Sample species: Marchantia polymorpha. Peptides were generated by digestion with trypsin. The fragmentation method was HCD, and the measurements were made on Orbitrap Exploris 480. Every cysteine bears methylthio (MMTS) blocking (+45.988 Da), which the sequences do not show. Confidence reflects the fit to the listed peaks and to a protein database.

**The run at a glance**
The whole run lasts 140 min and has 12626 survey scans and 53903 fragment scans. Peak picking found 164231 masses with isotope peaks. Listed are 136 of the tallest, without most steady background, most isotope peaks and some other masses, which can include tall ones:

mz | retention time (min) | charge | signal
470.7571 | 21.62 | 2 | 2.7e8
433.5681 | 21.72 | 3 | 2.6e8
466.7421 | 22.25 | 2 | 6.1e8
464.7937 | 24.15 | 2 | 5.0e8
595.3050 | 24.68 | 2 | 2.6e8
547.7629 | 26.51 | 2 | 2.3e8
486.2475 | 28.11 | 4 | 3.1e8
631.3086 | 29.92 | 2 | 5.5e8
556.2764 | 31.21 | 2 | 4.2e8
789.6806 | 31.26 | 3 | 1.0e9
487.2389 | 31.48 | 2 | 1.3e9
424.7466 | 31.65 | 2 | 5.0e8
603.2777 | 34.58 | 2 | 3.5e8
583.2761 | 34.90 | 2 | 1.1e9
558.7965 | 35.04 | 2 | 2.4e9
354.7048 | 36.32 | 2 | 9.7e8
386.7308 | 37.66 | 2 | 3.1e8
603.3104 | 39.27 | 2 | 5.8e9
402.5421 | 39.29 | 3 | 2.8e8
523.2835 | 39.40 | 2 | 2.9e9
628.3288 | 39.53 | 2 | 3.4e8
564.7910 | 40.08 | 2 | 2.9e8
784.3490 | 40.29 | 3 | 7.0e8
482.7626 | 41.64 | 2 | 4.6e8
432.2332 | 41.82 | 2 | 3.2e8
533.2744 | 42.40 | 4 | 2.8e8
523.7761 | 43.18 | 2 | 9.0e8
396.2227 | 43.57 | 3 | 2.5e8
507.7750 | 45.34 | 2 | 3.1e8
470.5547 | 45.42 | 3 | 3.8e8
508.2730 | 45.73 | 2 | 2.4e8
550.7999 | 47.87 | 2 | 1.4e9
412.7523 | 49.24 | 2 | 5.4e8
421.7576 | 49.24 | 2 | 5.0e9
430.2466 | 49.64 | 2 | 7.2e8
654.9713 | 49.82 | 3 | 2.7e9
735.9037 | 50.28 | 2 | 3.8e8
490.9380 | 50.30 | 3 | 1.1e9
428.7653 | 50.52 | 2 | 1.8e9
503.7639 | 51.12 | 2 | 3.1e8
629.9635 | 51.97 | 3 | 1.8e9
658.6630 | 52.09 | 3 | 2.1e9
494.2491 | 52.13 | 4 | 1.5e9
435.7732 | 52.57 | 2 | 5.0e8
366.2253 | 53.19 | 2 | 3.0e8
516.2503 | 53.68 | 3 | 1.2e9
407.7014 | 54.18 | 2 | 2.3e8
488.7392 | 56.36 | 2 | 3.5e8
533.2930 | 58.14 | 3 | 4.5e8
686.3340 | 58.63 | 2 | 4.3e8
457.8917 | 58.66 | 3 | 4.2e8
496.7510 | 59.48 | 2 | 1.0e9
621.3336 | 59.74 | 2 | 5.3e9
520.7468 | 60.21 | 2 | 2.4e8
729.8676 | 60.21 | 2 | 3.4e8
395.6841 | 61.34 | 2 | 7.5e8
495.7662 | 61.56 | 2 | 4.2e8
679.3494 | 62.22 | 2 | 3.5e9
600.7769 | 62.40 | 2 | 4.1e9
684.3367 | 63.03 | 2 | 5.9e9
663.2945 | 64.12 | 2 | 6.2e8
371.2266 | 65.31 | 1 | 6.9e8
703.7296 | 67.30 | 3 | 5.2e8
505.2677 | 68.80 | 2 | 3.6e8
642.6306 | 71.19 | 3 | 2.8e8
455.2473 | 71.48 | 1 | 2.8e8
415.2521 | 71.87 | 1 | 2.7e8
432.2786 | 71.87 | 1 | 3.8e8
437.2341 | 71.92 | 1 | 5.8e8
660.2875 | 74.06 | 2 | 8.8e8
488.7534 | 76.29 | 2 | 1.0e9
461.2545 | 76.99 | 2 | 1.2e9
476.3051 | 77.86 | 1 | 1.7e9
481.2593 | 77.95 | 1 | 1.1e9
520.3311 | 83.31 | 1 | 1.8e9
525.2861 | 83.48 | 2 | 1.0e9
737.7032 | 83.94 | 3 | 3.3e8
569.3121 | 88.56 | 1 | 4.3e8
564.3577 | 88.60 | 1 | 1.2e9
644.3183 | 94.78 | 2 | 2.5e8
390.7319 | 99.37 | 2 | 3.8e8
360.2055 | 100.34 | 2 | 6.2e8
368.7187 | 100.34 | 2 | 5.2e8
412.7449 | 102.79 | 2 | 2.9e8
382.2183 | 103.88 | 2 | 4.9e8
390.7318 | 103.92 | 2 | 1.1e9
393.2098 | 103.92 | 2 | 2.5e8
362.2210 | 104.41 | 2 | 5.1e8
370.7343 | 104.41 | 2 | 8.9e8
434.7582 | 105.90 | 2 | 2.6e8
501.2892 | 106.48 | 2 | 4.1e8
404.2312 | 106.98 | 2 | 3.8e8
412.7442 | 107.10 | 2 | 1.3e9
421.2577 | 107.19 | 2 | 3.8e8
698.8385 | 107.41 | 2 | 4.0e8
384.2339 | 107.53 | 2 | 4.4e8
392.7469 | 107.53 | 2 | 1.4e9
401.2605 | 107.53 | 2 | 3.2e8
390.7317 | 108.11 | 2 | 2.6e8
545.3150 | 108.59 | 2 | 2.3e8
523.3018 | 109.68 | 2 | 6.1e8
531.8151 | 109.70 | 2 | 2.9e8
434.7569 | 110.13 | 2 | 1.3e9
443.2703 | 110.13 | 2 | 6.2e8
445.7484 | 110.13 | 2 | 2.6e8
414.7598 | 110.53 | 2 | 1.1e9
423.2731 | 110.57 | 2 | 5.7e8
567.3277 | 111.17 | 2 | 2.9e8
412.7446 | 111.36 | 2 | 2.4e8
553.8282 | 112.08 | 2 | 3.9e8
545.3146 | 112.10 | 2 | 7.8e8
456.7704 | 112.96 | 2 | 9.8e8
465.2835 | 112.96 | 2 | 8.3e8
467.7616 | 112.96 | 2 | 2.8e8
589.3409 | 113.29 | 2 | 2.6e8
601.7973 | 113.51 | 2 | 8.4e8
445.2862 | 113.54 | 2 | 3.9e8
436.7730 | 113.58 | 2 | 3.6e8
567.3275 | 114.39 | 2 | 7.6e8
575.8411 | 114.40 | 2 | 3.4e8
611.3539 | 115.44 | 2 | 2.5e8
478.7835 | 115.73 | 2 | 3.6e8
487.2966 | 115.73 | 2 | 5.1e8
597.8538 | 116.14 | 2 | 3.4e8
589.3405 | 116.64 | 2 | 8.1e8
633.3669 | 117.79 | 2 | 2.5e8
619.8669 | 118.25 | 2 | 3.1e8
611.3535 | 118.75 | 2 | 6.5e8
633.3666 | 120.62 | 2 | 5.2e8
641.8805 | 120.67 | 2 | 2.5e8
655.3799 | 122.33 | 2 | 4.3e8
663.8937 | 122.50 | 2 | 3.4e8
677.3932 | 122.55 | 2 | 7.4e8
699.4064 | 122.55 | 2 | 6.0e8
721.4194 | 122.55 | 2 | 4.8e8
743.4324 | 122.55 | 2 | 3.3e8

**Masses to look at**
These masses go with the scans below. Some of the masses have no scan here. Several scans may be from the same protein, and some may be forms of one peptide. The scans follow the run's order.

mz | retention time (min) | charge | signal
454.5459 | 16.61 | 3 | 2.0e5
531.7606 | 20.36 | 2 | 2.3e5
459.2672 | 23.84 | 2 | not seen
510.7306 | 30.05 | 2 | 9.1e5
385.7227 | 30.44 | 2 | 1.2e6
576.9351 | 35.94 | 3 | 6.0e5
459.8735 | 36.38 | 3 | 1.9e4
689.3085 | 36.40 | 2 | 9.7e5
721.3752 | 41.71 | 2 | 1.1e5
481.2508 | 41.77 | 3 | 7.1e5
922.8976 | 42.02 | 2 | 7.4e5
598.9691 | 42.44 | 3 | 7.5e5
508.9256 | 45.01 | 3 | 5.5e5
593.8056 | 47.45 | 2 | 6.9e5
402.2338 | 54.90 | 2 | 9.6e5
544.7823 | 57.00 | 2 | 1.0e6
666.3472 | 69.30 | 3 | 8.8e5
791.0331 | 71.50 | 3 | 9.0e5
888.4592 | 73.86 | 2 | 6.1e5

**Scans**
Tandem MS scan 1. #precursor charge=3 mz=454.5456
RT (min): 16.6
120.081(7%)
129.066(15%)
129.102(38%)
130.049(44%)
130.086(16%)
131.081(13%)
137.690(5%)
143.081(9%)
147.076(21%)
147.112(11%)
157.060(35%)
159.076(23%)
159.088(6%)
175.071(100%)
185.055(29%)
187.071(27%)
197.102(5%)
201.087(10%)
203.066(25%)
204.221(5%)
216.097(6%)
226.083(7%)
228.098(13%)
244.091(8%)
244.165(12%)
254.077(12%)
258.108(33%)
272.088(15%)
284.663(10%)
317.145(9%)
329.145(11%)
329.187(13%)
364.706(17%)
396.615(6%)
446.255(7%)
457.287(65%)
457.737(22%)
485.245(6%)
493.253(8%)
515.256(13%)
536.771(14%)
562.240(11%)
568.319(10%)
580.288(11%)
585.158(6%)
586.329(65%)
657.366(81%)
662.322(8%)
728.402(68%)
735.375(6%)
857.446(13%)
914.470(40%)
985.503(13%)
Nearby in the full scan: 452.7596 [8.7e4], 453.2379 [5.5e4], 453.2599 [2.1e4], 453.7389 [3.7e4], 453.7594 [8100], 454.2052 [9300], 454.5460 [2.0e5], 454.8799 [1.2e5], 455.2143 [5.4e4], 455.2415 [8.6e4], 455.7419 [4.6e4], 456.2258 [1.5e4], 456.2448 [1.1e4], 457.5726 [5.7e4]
Match: DSSSAGEAAEGRPK
ID confidence: very strong, 99%
Could also be: none
Peak annotations: 147.112 y1; 244.165 y2; 457.287 y4; 586.329 y5; 657.366 y6; 329.187 y6++; 728.402 y7; 364.706 y7++; 857.446 y8; 914.470 y9; 457.737 y9++; 985.503 y10; 493.253 y10++; 536.771 y11++; 580.288 y12++; 203.066 b2; 129.102 y1-H2O; 130.086 y1-NH3; 568.319 y5-H2O; 284.663 y5-H2O++; 185.055 b2-H2O; 272.088 b3-H2O; 175.071 a2; 129.066 internal AG; 131.081 internal SA-CO; 143.081 internal AA; 159.076 internal SA; 187.071 internal GE; 201.087 internal EA; 216.097 internal SAG; 258.108 internal AGE; 329.145 internal AGEA

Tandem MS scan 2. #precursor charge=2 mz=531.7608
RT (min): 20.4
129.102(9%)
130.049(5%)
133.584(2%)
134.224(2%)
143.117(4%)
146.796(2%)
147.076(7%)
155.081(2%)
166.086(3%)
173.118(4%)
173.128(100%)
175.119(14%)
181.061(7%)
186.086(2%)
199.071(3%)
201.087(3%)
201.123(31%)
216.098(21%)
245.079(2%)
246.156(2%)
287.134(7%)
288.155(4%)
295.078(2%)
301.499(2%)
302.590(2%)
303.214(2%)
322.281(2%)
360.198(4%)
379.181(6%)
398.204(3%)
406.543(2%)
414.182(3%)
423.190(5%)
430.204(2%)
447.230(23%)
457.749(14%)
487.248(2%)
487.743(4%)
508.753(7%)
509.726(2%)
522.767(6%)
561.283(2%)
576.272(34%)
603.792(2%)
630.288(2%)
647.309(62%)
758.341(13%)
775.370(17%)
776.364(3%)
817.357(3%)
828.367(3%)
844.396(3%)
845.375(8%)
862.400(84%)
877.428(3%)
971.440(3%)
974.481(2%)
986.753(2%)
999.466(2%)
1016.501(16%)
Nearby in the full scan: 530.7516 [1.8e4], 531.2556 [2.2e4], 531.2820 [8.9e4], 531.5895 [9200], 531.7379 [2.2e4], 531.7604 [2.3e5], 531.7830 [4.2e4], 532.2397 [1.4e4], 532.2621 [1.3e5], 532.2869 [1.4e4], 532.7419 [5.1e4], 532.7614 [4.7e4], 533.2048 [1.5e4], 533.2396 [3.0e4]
Match: SLSQAESGQR
ID confidence: very strong, 99%
Could also be: none
Peak annotations: 175.119 y1; 360.198 y3; 447.230 y4; 576.272 y5; 647.309 y6; 775.370 y7; 862.400 y8; 201.123 b2; 288.155 b3; 487.248 b5; 430.204 y4-NH3; 630.288 y6-NH3; 758.341 y7-NH3; 379.181 y7-H2O++; 844.396 y8-H2O; 845.375 y8-NH3; 423.190 y8-NH3++; 398.204 b4-H2O; 173.128 a2; 186.086 internal GQ; 201.087 internal AE; 216.098 internal SQ; 287.134 internal SQA

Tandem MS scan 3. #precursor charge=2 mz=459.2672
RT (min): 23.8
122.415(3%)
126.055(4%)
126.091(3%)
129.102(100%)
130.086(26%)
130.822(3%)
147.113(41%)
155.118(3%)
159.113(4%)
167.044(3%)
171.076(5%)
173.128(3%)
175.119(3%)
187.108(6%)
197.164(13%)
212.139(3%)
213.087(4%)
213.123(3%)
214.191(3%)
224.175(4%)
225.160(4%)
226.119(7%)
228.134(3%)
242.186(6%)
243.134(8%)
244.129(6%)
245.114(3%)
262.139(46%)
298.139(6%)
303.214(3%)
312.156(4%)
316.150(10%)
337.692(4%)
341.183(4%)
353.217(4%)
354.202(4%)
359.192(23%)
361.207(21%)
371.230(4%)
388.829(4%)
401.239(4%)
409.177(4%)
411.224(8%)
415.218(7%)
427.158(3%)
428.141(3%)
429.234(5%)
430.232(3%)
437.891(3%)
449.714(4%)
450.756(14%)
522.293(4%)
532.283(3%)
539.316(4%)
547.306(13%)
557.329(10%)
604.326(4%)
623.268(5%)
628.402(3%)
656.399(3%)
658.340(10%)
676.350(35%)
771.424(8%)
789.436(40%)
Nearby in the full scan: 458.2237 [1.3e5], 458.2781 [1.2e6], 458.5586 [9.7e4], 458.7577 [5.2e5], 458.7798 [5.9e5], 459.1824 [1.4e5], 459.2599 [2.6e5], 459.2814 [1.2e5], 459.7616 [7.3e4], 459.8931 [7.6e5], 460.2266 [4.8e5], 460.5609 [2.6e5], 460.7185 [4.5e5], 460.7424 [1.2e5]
Match: KLESVVDK
ID confidence: very strong, 99%
Could also be: none
Peak annotations: 147.113 y1; 262.139 y2; 361.207 y3; 547.306 y5; 676.350 y6; 789.436 y7; 242.186 b2; 371.230 b3; 557.329 b5; 656.399 b6; 771.424 b7; 129.102 y1-H2O; 130.086 y1-NH3; 244.129 y2-H2O; 245.114 y2-NH3; 658.340 y6-H2O; 224.175 b2-H2O; 225.160 b2-NH3; 353.217 b3-H2O; 354.202 b3-NH3; 539.316 b5-H2O; 214.191 a2; 628.402 a6; 450.756 precursor-NH3++; 159.113 internal SV-CO; 187.108 internal SV; 243.134 internal LE; 298.139 internal ESV-H2O; 316.150 internal ESV; 415.218 internal ESVV; 429.234 internal LESV

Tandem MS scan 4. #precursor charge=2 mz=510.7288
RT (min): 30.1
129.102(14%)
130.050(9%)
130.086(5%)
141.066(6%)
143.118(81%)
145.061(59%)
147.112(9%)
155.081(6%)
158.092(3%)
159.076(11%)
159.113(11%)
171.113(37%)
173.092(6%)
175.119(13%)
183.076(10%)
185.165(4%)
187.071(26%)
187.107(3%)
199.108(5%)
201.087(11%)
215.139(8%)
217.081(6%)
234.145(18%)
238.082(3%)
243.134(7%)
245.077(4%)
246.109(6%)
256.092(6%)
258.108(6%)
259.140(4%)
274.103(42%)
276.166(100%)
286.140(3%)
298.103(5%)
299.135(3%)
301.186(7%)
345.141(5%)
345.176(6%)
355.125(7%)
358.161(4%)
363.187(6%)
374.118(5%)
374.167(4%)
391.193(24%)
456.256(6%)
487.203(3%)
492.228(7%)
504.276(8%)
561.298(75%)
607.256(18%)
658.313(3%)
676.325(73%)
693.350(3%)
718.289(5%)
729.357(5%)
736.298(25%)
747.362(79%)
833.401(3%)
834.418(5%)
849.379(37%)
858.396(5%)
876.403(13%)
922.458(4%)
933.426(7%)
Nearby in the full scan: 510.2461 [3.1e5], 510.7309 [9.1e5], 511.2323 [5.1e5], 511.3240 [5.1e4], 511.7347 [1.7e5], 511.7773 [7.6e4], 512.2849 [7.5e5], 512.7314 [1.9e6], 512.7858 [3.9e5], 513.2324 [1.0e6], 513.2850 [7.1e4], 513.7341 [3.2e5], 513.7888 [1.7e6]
Match: SGEADGLDTR
ID confidence: strong, 90%
Could also be: none
Peak annotations: 175.119 y1; 276.166 y2; 391.193 y3; 504.276 y4; 561.298 y5; 676.325 y6; 747.362 y7; 876.403 y8; 933.426 y9; 145.061 b2; 274.103 b3; 345.141 b4; 158.092 y1-NH3; 259.140 y2-NH3; 374.167 y3-NH3; 658.313 y6-H2O; 729.357 y7-H2O; 858.396 y8-H2O; 256.092 b3-H2O; 246.109 a3; 143.118 internal GL-CO; 159.076 internal GE-CO; 171.113 internal GL; 173.092 internal EA-CO; 183.076 internal EA-H2O; 187.071 internal GE; 201.087 internal EA; 217.081 internal DT; 258.108 internal GEA; 286.140 internal DGL

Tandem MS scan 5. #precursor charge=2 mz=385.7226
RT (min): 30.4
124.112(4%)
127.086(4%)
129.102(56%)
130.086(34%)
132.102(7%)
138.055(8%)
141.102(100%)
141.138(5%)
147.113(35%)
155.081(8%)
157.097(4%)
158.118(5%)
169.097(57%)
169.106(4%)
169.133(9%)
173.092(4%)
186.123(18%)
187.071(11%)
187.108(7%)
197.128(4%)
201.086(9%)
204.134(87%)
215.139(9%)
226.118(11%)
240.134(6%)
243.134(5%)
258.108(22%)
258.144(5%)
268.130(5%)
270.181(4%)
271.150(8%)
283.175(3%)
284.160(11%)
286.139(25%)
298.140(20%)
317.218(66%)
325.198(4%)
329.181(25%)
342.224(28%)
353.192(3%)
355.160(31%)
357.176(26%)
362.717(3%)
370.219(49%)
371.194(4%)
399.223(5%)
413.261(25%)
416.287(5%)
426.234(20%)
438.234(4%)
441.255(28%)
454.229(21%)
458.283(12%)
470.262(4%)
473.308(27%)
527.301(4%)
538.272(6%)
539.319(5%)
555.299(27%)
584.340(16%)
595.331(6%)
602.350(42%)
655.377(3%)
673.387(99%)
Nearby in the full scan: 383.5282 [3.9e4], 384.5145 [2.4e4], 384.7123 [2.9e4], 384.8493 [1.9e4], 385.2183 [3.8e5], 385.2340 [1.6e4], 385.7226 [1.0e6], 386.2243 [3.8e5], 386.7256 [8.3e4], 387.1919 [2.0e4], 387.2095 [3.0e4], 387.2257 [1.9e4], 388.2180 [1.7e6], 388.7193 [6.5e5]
Match: PAEGVLGK
ID confidence: very strong, 99%
Could also be: none
Peak annotations: 147.113 y1; 204.134 y2; 317.218 y3; 416.287 y4; 473.308 y5; 602.350 y6; 673.387 y7; 169.097 b2; 298.140 b3; 355.160 b4; 454.229 b5; 129.102 y1-H2O; 130.086 y1-NH3; 186.123 y2-H2O; 187.108 y2-NH3; 584.340 y6-H2O; 655.377 y7-H2O; 141.102 a2; 426.234 a5; 157.097 internal GV; 173.092 internal AE-CO; 187.071 internal EG; 201.086 internal AE; 258.108 internal AEG; 268.130 internal EGV-H2O; 270.181 internal GVL; 286.139 internal EGV; 357.176 internal AEGV; 399.223 internal EGVL

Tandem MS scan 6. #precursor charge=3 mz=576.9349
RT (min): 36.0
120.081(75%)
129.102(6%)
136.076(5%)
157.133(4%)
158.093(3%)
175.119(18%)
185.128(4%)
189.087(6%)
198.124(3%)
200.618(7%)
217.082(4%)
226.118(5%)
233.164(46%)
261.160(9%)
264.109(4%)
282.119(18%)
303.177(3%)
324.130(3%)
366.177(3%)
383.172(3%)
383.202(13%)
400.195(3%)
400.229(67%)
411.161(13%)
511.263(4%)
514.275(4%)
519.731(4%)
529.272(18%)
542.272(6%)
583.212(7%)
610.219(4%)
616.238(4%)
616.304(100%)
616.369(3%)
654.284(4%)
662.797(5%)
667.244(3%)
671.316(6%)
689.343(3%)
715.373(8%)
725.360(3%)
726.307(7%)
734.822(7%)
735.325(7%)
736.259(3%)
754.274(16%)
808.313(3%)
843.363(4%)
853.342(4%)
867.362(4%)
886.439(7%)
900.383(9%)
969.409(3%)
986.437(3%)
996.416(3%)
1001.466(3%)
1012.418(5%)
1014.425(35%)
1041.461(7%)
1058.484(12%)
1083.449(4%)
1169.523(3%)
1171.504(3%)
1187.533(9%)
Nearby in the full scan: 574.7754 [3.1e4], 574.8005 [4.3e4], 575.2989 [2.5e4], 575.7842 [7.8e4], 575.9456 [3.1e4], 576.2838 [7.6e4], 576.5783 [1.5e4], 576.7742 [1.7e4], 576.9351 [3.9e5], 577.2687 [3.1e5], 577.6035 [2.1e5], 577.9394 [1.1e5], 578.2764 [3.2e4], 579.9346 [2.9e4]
Match: FISGHEGDGNVSEPQR
ID confidence: very strong, 99%
Could also be: none
Peak annotations: 175.119 y1; 303.177 y2; 400.229 y3; 200.618 y3++; 529.272 y4; 616.304 y5; 715.373 y6; 886.439 y8; 1001.466 y9; 1058.484 y10; 1187.533 y11; 662.797 y12++; 734.822 y14++; 261.160 b2; 542.272 b5; 671.316 b6; 843.363 b8; 900.383 b9; 1014.425 b10; 158.093 y1-NH3; 383.202 y3-NH3; 511.263 y4-H2O; 1041.461 y10-NH3; 1169.523 y11-H2O; 654.284 y12-NH3++; 726.307 y14-NH3++; 996.416 b10-H2O; 233.164 a2; 514.275 a5; 986.437 a10; 189.087 internal SE-CO; 198.124 internal PQ-CO; 217.082 internal SE; 226.118 internal PQ; 264.109 internal SGH-H2O; 282.119 internal SGH; 324.130 internal GHE; 411.161 internal SGHE; 120.081 imm(F); 735.325 y14++ iso1

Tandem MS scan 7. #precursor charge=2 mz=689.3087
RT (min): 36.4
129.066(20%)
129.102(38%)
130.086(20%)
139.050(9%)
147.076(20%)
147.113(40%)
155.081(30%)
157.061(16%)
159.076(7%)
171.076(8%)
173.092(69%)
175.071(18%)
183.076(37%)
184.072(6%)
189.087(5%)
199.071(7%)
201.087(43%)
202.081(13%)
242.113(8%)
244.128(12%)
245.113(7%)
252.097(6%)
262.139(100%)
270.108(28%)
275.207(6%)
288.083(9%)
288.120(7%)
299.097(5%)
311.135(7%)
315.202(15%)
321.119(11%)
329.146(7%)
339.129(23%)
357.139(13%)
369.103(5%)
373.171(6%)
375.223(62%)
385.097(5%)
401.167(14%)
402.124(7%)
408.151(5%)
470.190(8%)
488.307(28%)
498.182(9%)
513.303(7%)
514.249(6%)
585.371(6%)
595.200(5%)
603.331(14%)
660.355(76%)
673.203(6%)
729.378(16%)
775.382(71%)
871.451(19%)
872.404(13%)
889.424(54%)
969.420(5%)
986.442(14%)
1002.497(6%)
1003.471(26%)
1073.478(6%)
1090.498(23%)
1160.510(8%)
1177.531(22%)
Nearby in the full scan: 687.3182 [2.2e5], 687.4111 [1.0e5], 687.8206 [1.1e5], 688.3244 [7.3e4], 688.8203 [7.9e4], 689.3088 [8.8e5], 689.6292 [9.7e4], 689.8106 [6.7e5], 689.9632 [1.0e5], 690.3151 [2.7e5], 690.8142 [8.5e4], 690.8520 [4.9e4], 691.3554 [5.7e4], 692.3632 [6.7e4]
Match: EASSNNN(+0.98)GDIIDK
ID confidence: very strong, 99%
Could also be: none
Peak annotations: 147.113 y1; 262.139 y2; 375.223 y3; 488.307 y4; 603.331 y5; 660.355 y6; 775.382 y7; 889.424 y8; 1003.471 y9; 1090.498 y10; 1177.531 y11; 201.087 b2; 288.120 b3; 129.102 y1-H2O; 130.086 y1-NH3; 244.128 y2-H2O; 245.113 y2-NH3; 872.404 y8-NH3; 986.442 y9-NH3; 1073.478 y10-NH3; 1160.510 y11-NH3; 183.076 b2-H2O; 270.108 b3-H2O; 357.139 b4-H2O; 173.092 a2; 147.076 internal SS-CO; 157.061 internal SS-H2O; 159.076 internal AS; 175.071 internal SS; 184.072 internal SN-H2O; 202.081 internal SN; 288.083 internal N(+0.98)GD; 401.167 internal N(+0.98)GDI; 402.124 internal NN(+0.98)GD

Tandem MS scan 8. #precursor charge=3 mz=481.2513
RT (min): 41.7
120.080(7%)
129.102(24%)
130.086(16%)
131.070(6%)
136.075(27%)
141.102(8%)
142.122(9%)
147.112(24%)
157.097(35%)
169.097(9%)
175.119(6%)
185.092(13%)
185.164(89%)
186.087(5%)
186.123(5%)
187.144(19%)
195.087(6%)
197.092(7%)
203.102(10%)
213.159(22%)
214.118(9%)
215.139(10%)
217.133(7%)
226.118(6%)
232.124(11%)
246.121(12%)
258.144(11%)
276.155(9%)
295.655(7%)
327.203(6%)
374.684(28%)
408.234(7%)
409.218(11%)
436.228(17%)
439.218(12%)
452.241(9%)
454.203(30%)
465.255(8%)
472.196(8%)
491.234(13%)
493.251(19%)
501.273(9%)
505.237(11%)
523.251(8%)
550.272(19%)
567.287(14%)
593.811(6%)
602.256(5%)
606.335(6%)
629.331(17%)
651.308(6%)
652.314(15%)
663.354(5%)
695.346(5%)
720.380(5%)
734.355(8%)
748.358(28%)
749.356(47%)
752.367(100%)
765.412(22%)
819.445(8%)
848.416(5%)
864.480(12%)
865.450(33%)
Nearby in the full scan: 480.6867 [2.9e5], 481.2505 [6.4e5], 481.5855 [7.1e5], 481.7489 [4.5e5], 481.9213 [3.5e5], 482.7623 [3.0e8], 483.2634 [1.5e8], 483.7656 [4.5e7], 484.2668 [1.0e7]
Match: SPAGQHVINVYEK
ID confidence: very strong, 99%
Could also be: none
Peak annotations: 147.112 y1; 276.155 y2; 439.218 y3; 765.412 y6; 864.480 y7; 501.273 y8++; 593.811 y10++; 629.331 y11++; 452.241 y12+++; 185.092 b2; 129.102 y1-H2O; 130.086 y1-NH3; 258.144 y2-H2O; 157.097 a2; 226.118 internal PAG; 327.203 internal VIN; 491.234 internal PAGQH; 136.075 imm(Y)

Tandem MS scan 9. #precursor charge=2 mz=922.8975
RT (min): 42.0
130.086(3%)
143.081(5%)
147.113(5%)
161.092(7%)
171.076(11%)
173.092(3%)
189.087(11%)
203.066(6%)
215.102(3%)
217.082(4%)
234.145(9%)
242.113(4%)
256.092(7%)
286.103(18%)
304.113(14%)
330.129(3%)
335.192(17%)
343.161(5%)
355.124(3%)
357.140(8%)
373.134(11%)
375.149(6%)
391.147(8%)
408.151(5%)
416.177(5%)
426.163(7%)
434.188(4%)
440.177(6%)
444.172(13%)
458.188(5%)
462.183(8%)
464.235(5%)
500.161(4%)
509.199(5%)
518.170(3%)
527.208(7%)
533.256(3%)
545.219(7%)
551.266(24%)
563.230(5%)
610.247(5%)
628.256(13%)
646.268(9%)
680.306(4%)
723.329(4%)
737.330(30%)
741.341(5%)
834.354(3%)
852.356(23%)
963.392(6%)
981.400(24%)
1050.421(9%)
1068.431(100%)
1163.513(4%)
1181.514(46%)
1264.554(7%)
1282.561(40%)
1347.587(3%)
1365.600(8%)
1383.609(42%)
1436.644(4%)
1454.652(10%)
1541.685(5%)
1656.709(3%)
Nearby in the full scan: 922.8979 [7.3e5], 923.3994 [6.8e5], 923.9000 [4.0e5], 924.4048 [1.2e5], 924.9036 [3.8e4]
Match: STDSATTLSEDGESETSK
ID confidence: very strong, 99%
Could also be: none
Peak annotations: 147.113 y1; 234.145 y2; 335.192 y3; 464.235 y4; 551.266 y5; 680.306 y6; 737.330 y7; 852.356 y8; 981.400 y9; 1068.431 y10; 1181.514 y11; 1282.561 y12; 1383.609 y13; 1454.652 y14; 1541.685 y15; 1656.709 y16; 189.087 b2; 304.113 b3; 391.147 b4; 462.183 b5; 563.230 b6; 130.086 y1-NH3; 533.256 y5-H2O; 834.354 y8-H2O; 963.392 y9-H2O; 1050.421 y10-H2O; 1163.513 y11-H2O; 1264.554 y12-H2O; 1365.600 y13-H2O; 1436.644 y14-H2O; 171.076 b2-H2O; 286.103 b3-H2O; 373.134 b4-H2O; 444.172 b5-H2O; 545.219 b6-H2O; 646.268 b7-H2O; 161.092 a2; 434.188 a5; 173.092 internal AT; 203.066 internal DS; 217.082 internal TD; 375.149 internal TDSA

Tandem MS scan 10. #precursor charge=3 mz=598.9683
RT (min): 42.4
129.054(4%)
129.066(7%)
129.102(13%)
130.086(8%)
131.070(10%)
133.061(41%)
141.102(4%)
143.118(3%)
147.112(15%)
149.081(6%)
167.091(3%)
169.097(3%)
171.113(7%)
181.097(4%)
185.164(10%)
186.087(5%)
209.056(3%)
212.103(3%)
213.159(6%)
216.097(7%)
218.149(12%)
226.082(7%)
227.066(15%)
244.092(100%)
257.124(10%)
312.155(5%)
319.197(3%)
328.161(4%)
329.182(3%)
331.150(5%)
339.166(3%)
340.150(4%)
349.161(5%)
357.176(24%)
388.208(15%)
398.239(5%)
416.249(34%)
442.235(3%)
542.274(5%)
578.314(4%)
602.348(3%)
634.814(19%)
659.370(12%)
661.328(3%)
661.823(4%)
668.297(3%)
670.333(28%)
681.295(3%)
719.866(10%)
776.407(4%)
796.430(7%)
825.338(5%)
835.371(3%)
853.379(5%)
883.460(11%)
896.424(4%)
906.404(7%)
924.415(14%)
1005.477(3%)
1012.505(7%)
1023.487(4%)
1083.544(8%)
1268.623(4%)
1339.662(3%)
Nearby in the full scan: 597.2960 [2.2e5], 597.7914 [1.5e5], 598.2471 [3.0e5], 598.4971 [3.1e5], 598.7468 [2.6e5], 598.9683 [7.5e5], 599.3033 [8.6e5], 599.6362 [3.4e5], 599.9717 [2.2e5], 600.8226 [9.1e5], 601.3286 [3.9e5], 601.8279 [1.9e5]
Match: DQLVAGQAESHGSVPTAK
ID confidence: very strong, 99%
Could also be: none
Peak annotations: 147.112 y1; 218.149 y2; 319.197 y3; 416.249 y4; 602.348 y6; 659.370 y7; 796.430 y8; 883.460 y9; 442.235 y9++; 1012.505 y10; 1083.544 y11; 542.274 y11++; 1268.623 y13; 634.814 y13++; 1339.662 y14; 670.333 y14++; 719.866 y15++; 776.407 y16++; 244.092 b2; 357.176 b3; 129.102 y1-H2O; 130.086 y1-NH3; 398.239 y4-H2O; 661.328 y14-H2O++; 661.823 y14-NH3++; 226.082 b2-H2O; 227.066 b2-NH3; 339.166 b3-H2O; 340.150 b3-NH3; 216.097 a2; 329.182 a3; 129.066 internal AG; 143.118 internal VA-CO; 171.113 internal VA; 185.164 internal LV-CO; 186.087 internal GQ; 213.159 internal LV; 257.124 internal AGQ; 328.161 internal AGQA

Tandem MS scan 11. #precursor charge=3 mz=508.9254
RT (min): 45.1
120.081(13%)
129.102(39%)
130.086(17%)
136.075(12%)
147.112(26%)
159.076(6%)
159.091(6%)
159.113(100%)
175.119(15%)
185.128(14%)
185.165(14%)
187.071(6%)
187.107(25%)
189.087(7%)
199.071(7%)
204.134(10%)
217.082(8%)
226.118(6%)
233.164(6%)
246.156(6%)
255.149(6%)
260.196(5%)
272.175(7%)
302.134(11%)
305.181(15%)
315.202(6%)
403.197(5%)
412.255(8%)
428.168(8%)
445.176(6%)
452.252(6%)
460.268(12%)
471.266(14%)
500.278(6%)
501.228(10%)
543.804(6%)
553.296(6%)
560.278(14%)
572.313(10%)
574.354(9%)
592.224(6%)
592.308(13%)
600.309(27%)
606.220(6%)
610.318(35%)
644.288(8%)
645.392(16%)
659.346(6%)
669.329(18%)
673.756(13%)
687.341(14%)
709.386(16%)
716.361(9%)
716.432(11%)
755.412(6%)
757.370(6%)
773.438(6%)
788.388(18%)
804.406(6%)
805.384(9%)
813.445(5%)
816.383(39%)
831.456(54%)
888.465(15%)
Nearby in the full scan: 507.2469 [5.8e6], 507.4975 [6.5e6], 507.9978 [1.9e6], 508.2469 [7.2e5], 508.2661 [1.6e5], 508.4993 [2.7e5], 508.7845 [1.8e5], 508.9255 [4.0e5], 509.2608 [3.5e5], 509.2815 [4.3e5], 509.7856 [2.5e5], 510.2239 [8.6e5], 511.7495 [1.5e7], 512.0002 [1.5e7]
Match: RLSGGESEVGTFTGK
ID confidence: very strong, 99%
Could also be: none
Peak annotations: 147.112 y1; 204.134 y2; 305.181 y3; 452.252 y4; 553.296 y5; 610.318 y6; 709.386 y7; 471.266 b5; 600.309 b6; 687.341 b7; 816.383 b8; 129.102 y1-H2O; 130.086 y1-NH3; 187.107 y2-NH3; 592.308 y6-H2O; 669.329 b7-H2O; 572.313 a6; 659.346 a7; 788.388 a8; 120.081 imm(F)
Probably mixed in: KDEGVDLLK (2+, m/z 508.78): 260.196 y2; 644.288 b6; 757.370 b7; 773.438 y7; 888.465 y8

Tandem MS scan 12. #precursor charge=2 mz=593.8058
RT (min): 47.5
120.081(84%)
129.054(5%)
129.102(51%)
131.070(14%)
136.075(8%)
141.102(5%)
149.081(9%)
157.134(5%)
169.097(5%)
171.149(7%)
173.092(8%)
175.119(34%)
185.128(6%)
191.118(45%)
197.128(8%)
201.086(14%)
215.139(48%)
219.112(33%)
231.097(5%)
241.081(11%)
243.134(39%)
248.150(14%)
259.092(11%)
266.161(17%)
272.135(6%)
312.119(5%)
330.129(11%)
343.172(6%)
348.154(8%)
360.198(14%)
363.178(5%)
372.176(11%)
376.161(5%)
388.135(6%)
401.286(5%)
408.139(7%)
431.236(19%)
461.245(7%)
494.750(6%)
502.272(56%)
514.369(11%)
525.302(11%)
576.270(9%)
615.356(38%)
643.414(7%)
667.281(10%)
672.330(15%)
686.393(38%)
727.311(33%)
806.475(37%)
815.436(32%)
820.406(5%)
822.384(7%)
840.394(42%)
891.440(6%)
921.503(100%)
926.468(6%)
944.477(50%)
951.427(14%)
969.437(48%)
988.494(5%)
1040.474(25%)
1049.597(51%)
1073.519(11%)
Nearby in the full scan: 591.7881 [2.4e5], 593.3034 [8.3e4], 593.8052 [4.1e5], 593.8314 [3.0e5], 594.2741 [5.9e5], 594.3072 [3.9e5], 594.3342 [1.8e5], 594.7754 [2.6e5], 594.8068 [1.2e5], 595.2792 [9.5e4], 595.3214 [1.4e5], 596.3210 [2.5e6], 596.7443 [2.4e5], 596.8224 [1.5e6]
Match: LEEEAIAAANR
ID confidence: very strong, 99%
Could also be: none
Peak annotations: 175.119 y1; 360.198 y3; 431.236 y4; 502.272 y5; 615.356 y6; 686.393 y7; 815.436 y8; 944.477 y9; 1073.519 y10; 243.134 b2; 372.176 b3; 272.135 y2-NH3; 343.172 y3-NH3; 926.468 y9-H2O; 215.139 a2; 312.119 internal EEA-H2O; 330.129 internal EEA; 388.135 internal EEE

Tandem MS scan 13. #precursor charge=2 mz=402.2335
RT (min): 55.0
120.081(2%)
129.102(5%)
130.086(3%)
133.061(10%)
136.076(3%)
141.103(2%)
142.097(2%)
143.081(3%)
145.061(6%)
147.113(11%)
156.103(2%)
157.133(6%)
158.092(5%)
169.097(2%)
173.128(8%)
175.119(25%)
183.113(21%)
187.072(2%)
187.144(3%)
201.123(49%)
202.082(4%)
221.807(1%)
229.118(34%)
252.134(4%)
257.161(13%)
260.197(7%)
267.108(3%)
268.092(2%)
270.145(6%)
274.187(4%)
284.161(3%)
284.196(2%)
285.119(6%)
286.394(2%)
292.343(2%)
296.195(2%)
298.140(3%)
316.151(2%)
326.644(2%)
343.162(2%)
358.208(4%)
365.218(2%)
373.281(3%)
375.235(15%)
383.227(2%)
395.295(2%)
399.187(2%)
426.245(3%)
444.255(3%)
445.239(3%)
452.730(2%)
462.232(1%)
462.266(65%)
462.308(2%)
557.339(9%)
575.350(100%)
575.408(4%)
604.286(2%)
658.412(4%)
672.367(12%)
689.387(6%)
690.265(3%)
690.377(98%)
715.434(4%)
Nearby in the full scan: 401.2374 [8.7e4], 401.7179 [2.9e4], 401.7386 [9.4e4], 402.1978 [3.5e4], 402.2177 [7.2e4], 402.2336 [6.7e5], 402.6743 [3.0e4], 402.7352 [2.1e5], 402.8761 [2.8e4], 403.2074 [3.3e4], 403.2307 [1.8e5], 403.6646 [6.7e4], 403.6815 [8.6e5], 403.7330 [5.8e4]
Match: LDLSTVR
ID confidence: very strong, 98%
Could also be: none
Peak annotations: 175.119 y1; 274.187 y2; 375.235 y3; 462.266 y4; 575.350 y5; 690.377 y6; 229.118 b2; 158.092 y1-NH3; 257.161 y2-NH3; 358.208 y3-NH3; 444.255 y4-H2O; 445.239 y4-NH3; 557.339 y5-H2O; 672.367 y6-H2O; 201.123 a2; 298.140 internal DLS-H2O; 316.151 internal DLS

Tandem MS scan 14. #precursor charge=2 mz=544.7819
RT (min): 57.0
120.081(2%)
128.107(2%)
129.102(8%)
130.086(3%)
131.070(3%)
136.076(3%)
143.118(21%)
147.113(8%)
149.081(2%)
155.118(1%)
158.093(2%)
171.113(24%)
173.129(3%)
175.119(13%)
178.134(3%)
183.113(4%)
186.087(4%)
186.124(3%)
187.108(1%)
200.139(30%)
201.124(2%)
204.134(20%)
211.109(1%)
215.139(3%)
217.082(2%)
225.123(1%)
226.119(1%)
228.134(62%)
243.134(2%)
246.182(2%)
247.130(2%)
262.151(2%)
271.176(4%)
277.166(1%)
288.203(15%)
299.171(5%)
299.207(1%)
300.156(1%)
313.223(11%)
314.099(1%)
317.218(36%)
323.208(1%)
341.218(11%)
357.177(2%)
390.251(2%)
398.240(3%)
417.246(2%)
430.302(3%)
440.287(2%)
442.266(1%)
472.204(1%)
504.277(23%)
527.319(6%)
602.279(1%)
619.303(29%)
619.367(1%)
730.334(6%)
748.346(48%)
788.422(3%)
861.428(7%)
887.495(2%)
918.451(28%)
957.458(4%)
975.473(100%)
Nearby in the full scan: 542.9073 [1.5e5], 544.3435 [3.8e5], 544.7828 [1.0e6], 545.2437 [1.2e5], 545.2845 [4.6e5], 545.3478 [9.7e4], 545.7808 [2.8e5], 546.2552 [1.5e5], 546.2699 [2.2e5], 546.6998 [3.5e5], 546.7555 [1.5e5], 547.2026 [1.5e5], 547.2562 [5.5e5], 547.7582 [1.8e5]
Match: IGGLEDSEIR
ID confidence: very strong, 99%
Could also be: none
Peak annotations: 175.119 y1; 288.203 y2; 417.246 y3; 504.277 y4; 619.303 y5; 748.346 y6; 861.428 y7; 918.451 y8; 975.473 y9; 171.113 b2; 228.134 b3; 341.218 b4; 158.093 y1-NH3; 271.176 y2-NH3; 602.279 y5-NH3; 730.334 y6-H2O; 957.458 y9-H2O; 323.208 b4-H2O; 143.118 a2; 200.139 a3; 313.223 a4; 215.139 internal LE-CO; 217.082 internal SE; 225.123 internal LE-H2O; 243.134 internal LE; 300.156 internal GLE; 357.177 internal GGLE

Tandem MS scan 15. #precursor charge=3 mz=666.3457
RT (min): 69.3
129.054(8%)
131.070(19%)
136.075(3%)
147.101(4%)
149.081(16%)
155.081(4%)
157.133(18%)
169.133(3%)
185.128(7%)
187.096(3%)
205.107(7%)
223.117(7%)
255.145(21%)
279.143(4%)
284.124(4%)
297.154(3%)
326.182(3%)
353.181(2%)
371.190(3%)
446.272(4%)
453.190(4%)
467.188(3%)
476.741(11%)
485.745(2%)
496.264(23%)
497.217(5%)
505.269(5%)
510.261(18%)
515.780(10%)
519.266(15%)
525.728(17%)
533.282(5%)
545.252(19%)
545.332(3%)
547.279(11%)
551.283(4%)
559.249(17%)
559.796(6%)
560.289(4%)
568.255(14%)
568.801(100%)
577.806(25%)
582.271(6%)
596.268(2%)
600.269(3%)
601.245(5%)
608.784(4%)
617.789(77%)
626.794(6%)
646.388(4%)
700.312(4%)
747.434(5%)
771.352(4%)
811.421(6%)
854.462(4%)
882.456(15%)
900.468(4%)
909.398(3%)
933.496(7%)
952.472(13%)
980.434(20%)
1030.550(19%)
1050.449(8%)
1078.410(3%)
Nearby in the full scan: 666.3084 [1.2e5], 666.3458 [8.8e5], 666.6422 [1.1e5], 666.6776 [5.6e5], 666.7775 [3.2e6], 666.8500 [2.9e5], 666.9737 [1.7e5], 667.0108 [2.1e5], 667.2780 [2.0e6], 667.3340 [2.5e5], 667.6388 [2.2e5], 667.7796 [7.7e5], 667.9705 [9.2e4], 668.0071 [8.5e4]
Match: EAEEAAVAPVPGETTVVTAR
ID confidence: strong, 90%
Could also be: none
Peak annotations: 446.272 y4; 646.388 y6; 747.434 y7; 933.496 y9; 1030.550 y10; 515.780 y10++; 601.245 b6; 700.312 b7; 771.352 b8

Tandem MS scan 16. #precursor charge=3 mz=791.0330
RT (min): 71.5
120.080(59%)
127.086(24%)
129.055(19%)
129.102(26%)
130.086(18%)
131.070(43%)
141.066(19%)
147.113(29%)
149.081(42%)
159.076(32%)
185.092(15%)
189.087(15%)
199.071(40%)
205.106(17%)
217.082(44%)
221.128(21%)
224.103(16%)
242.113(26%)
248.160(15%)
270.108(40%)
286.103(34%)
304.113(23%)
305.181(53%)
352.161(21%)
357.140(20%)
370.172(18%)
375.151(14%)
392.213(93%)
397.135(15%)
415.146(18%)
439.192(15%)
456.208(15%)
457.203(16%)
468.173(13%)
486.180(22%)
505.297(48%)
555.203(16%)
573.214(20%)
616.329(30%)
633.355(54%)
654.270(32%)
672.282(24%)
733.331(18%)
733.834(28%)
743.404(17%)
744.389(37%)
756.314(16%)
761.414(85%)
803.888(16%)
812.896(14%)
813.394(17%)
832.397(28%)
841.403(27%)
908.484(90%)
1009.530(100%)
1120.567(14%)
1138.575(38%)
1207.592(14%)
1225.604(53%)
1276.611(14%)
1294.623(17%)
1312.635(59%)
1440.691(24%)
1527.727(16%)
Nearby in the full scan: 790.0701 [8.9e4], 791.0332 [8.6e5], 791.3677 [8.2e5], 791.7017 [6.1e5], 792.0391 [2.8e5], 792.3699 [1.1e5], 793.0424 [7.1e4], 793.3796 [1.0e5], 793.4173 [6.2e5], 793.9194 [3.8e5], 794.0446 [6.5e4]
Match: ASESESVGPSGASSETFQQLSGTK
ID confidence: very strong, 99%
Could also be: none
Peak annotations: 147.113 y1; 248.160 y2; 305.181 y3; 392.213 y4; 505.297 y5; 633.355 y6; 761.414 y7; 908.484 y8; 1009.530 y9; 1138.575 y10; 1225.604 y11; 1312.635 y12; 1440.691 y14; 1527.727 y15; 812.896 y16++; 841.403 y17++; 159.076 b2; 375.151 b4; 129.102 y1-H2O; 130.086 y1-NH3; 616.329 y6-NH3; 743.404 y7-H2O; 744.389 y7-NH3; 1120.567 y10-H2O; 1207.592 y11-H2O; 1294.623 y12-H2O; 803.888 y16-H2O++; 832.397 y17-H2O++; 141.066 b2-H2O; 270.108 b3-H2O; 357.140 b4-H2O; 486.180 b5-H2O; 573.214 b6-H2O; 672.282 b7-H2O; 185.092 internal PS; 189.087 internal SE-CO; 199.071 internal SE-H2O; 217.082 internal SE; 224.103 internal GPS-H2O; 242.113 internal GPS; 286.103 internal SES-H2O; 304.113 internal SES; 120.080 imm(F); 813.394 y16++ iso1

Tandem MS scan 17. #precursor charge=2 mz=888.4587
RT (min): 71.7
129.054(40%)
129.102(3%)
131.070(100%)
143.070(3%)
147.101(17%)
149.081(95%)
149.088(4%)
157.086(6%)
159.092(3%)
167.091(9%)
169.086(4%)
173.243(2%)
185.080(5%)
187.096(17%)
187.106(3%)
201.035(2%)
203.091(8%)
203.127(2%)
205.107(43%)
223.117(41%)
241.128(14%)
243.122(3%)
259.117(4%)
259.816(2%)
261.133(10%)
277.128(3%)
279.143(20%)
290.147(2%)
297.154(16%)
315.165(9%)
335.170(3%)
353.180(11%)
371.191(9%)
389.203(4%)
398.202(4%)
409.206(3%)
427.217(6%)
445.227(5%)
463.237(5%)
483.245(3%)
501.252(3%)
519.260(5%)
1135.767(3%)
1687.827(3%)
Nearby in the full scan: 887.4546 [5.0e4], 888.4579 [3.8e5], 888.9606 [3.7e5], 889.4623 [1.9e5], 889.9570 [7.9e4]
Match: no reliable match

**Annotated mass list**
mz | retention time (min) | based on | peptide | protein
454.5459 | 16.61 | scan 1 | DSSSAGEAAEGRPK | non-specific serine/threonine protein kinase (A0A176W0C2)
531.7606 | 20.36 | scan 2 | SLSQAESGQR | BAT2 N-terminal domain-containing protein (A0A176VQG3)
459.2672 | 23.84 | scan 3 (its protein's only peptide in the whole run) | KLESVVDK | Glucosidase 2 subunit beta (A0AAF6BWG9) (rests on one peptide)
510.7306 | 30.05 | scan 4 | SGEADGLDTR | BAT2 N-terminal domain-containing protein (A0A176VQG3)
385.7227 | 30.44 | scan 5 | PAEGVLGK | BAT2 N-terminal domain-containing protein (A0A176VQG3)
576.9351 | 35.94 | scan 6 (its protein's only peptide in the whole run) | FISGHEGDGNVSEPQR | PNPLA domain-containing protein (A0A176W353) (rests on one peptide)
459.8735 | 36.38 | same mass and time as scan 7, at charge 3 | EASSNNN(+0.98)GDIIDK | RanBD1 domain-containing protein (A0A176W639)
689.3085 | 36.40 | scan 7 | EASSNNN(+0.98)GDIIDK | RanBD1 domain-containing protein (A0A176W639)
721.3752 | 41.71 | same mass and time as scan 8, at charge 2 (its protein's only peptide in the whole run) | SPAGQHVINVYEK | Glutathione S-transferase C-terminal domain-containing protein (A0AAF6B2G5) (rests on one peptide)
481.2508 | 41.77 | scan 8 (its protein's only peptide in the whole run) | SPAGQHVINVYEK | Glutathione S-transferase C-terminal domain-containing protein (A0AAF6B2G5) (rests on one peptide)
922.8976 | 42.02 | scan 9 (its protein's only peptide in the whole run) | STDSATTLSEDGESETSK | Lon protease homolog, mitochondrial (A0A176WK88) (rests on one peptide)
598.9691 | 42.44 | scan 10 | DQLVAGQAESHGSVPTAK | BAT2 N-terminal domain-containing protein (A0A176VQG3)
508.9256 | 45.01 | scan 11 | RLSGGESEVGTFTGK | BAT2 N-terminal domain-containing protein (A0A176VQG3)
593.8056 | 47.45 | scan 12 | LEEEAIAAANR | BAT2 N-terminal domain-containing protein (A0A176VQG3)
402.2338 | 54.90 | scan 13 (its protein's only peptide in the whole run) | LDLSTVR | START domain-containing protein (A0A176WDW0) (rests on one peptide)
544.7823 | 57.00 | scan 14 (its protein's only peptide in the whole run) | IGGLEDSEIR | SAP domain-containing protein (A0A176W175) (rests on one peptide)
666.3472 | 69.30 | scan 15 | EAEEAAVAPVPGETTVVTAR | BAT2 N-terminal domain-containing protein (A0A176VQG3)
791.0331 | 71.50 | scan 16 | ASESESVGPSGASSETFQQLSGTK | RanBD1 domain-containing protein (A0A176W639)
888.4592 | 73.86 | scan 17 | unlabelled | -

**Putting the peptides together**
- Scans 2, 4, 5, 10, 11, 12 and 15: 7 peptides of BAT2 N-terminal domain-containing protein (AXG93_4291s1000, A0A176VQG3). These scans cover residues 166-185, 811-821, 1224-1233, 1642-1659, 1675-1684, 1935-1942 and 2276-2290 of its 2921 residues.
- Scans 7 and 16: 2 peptides of RanBD1 domain-containing protein (AXG93_2175s1310, A0A176W639). These scans cover residues 192-204 and 212-235 of its 526 residues.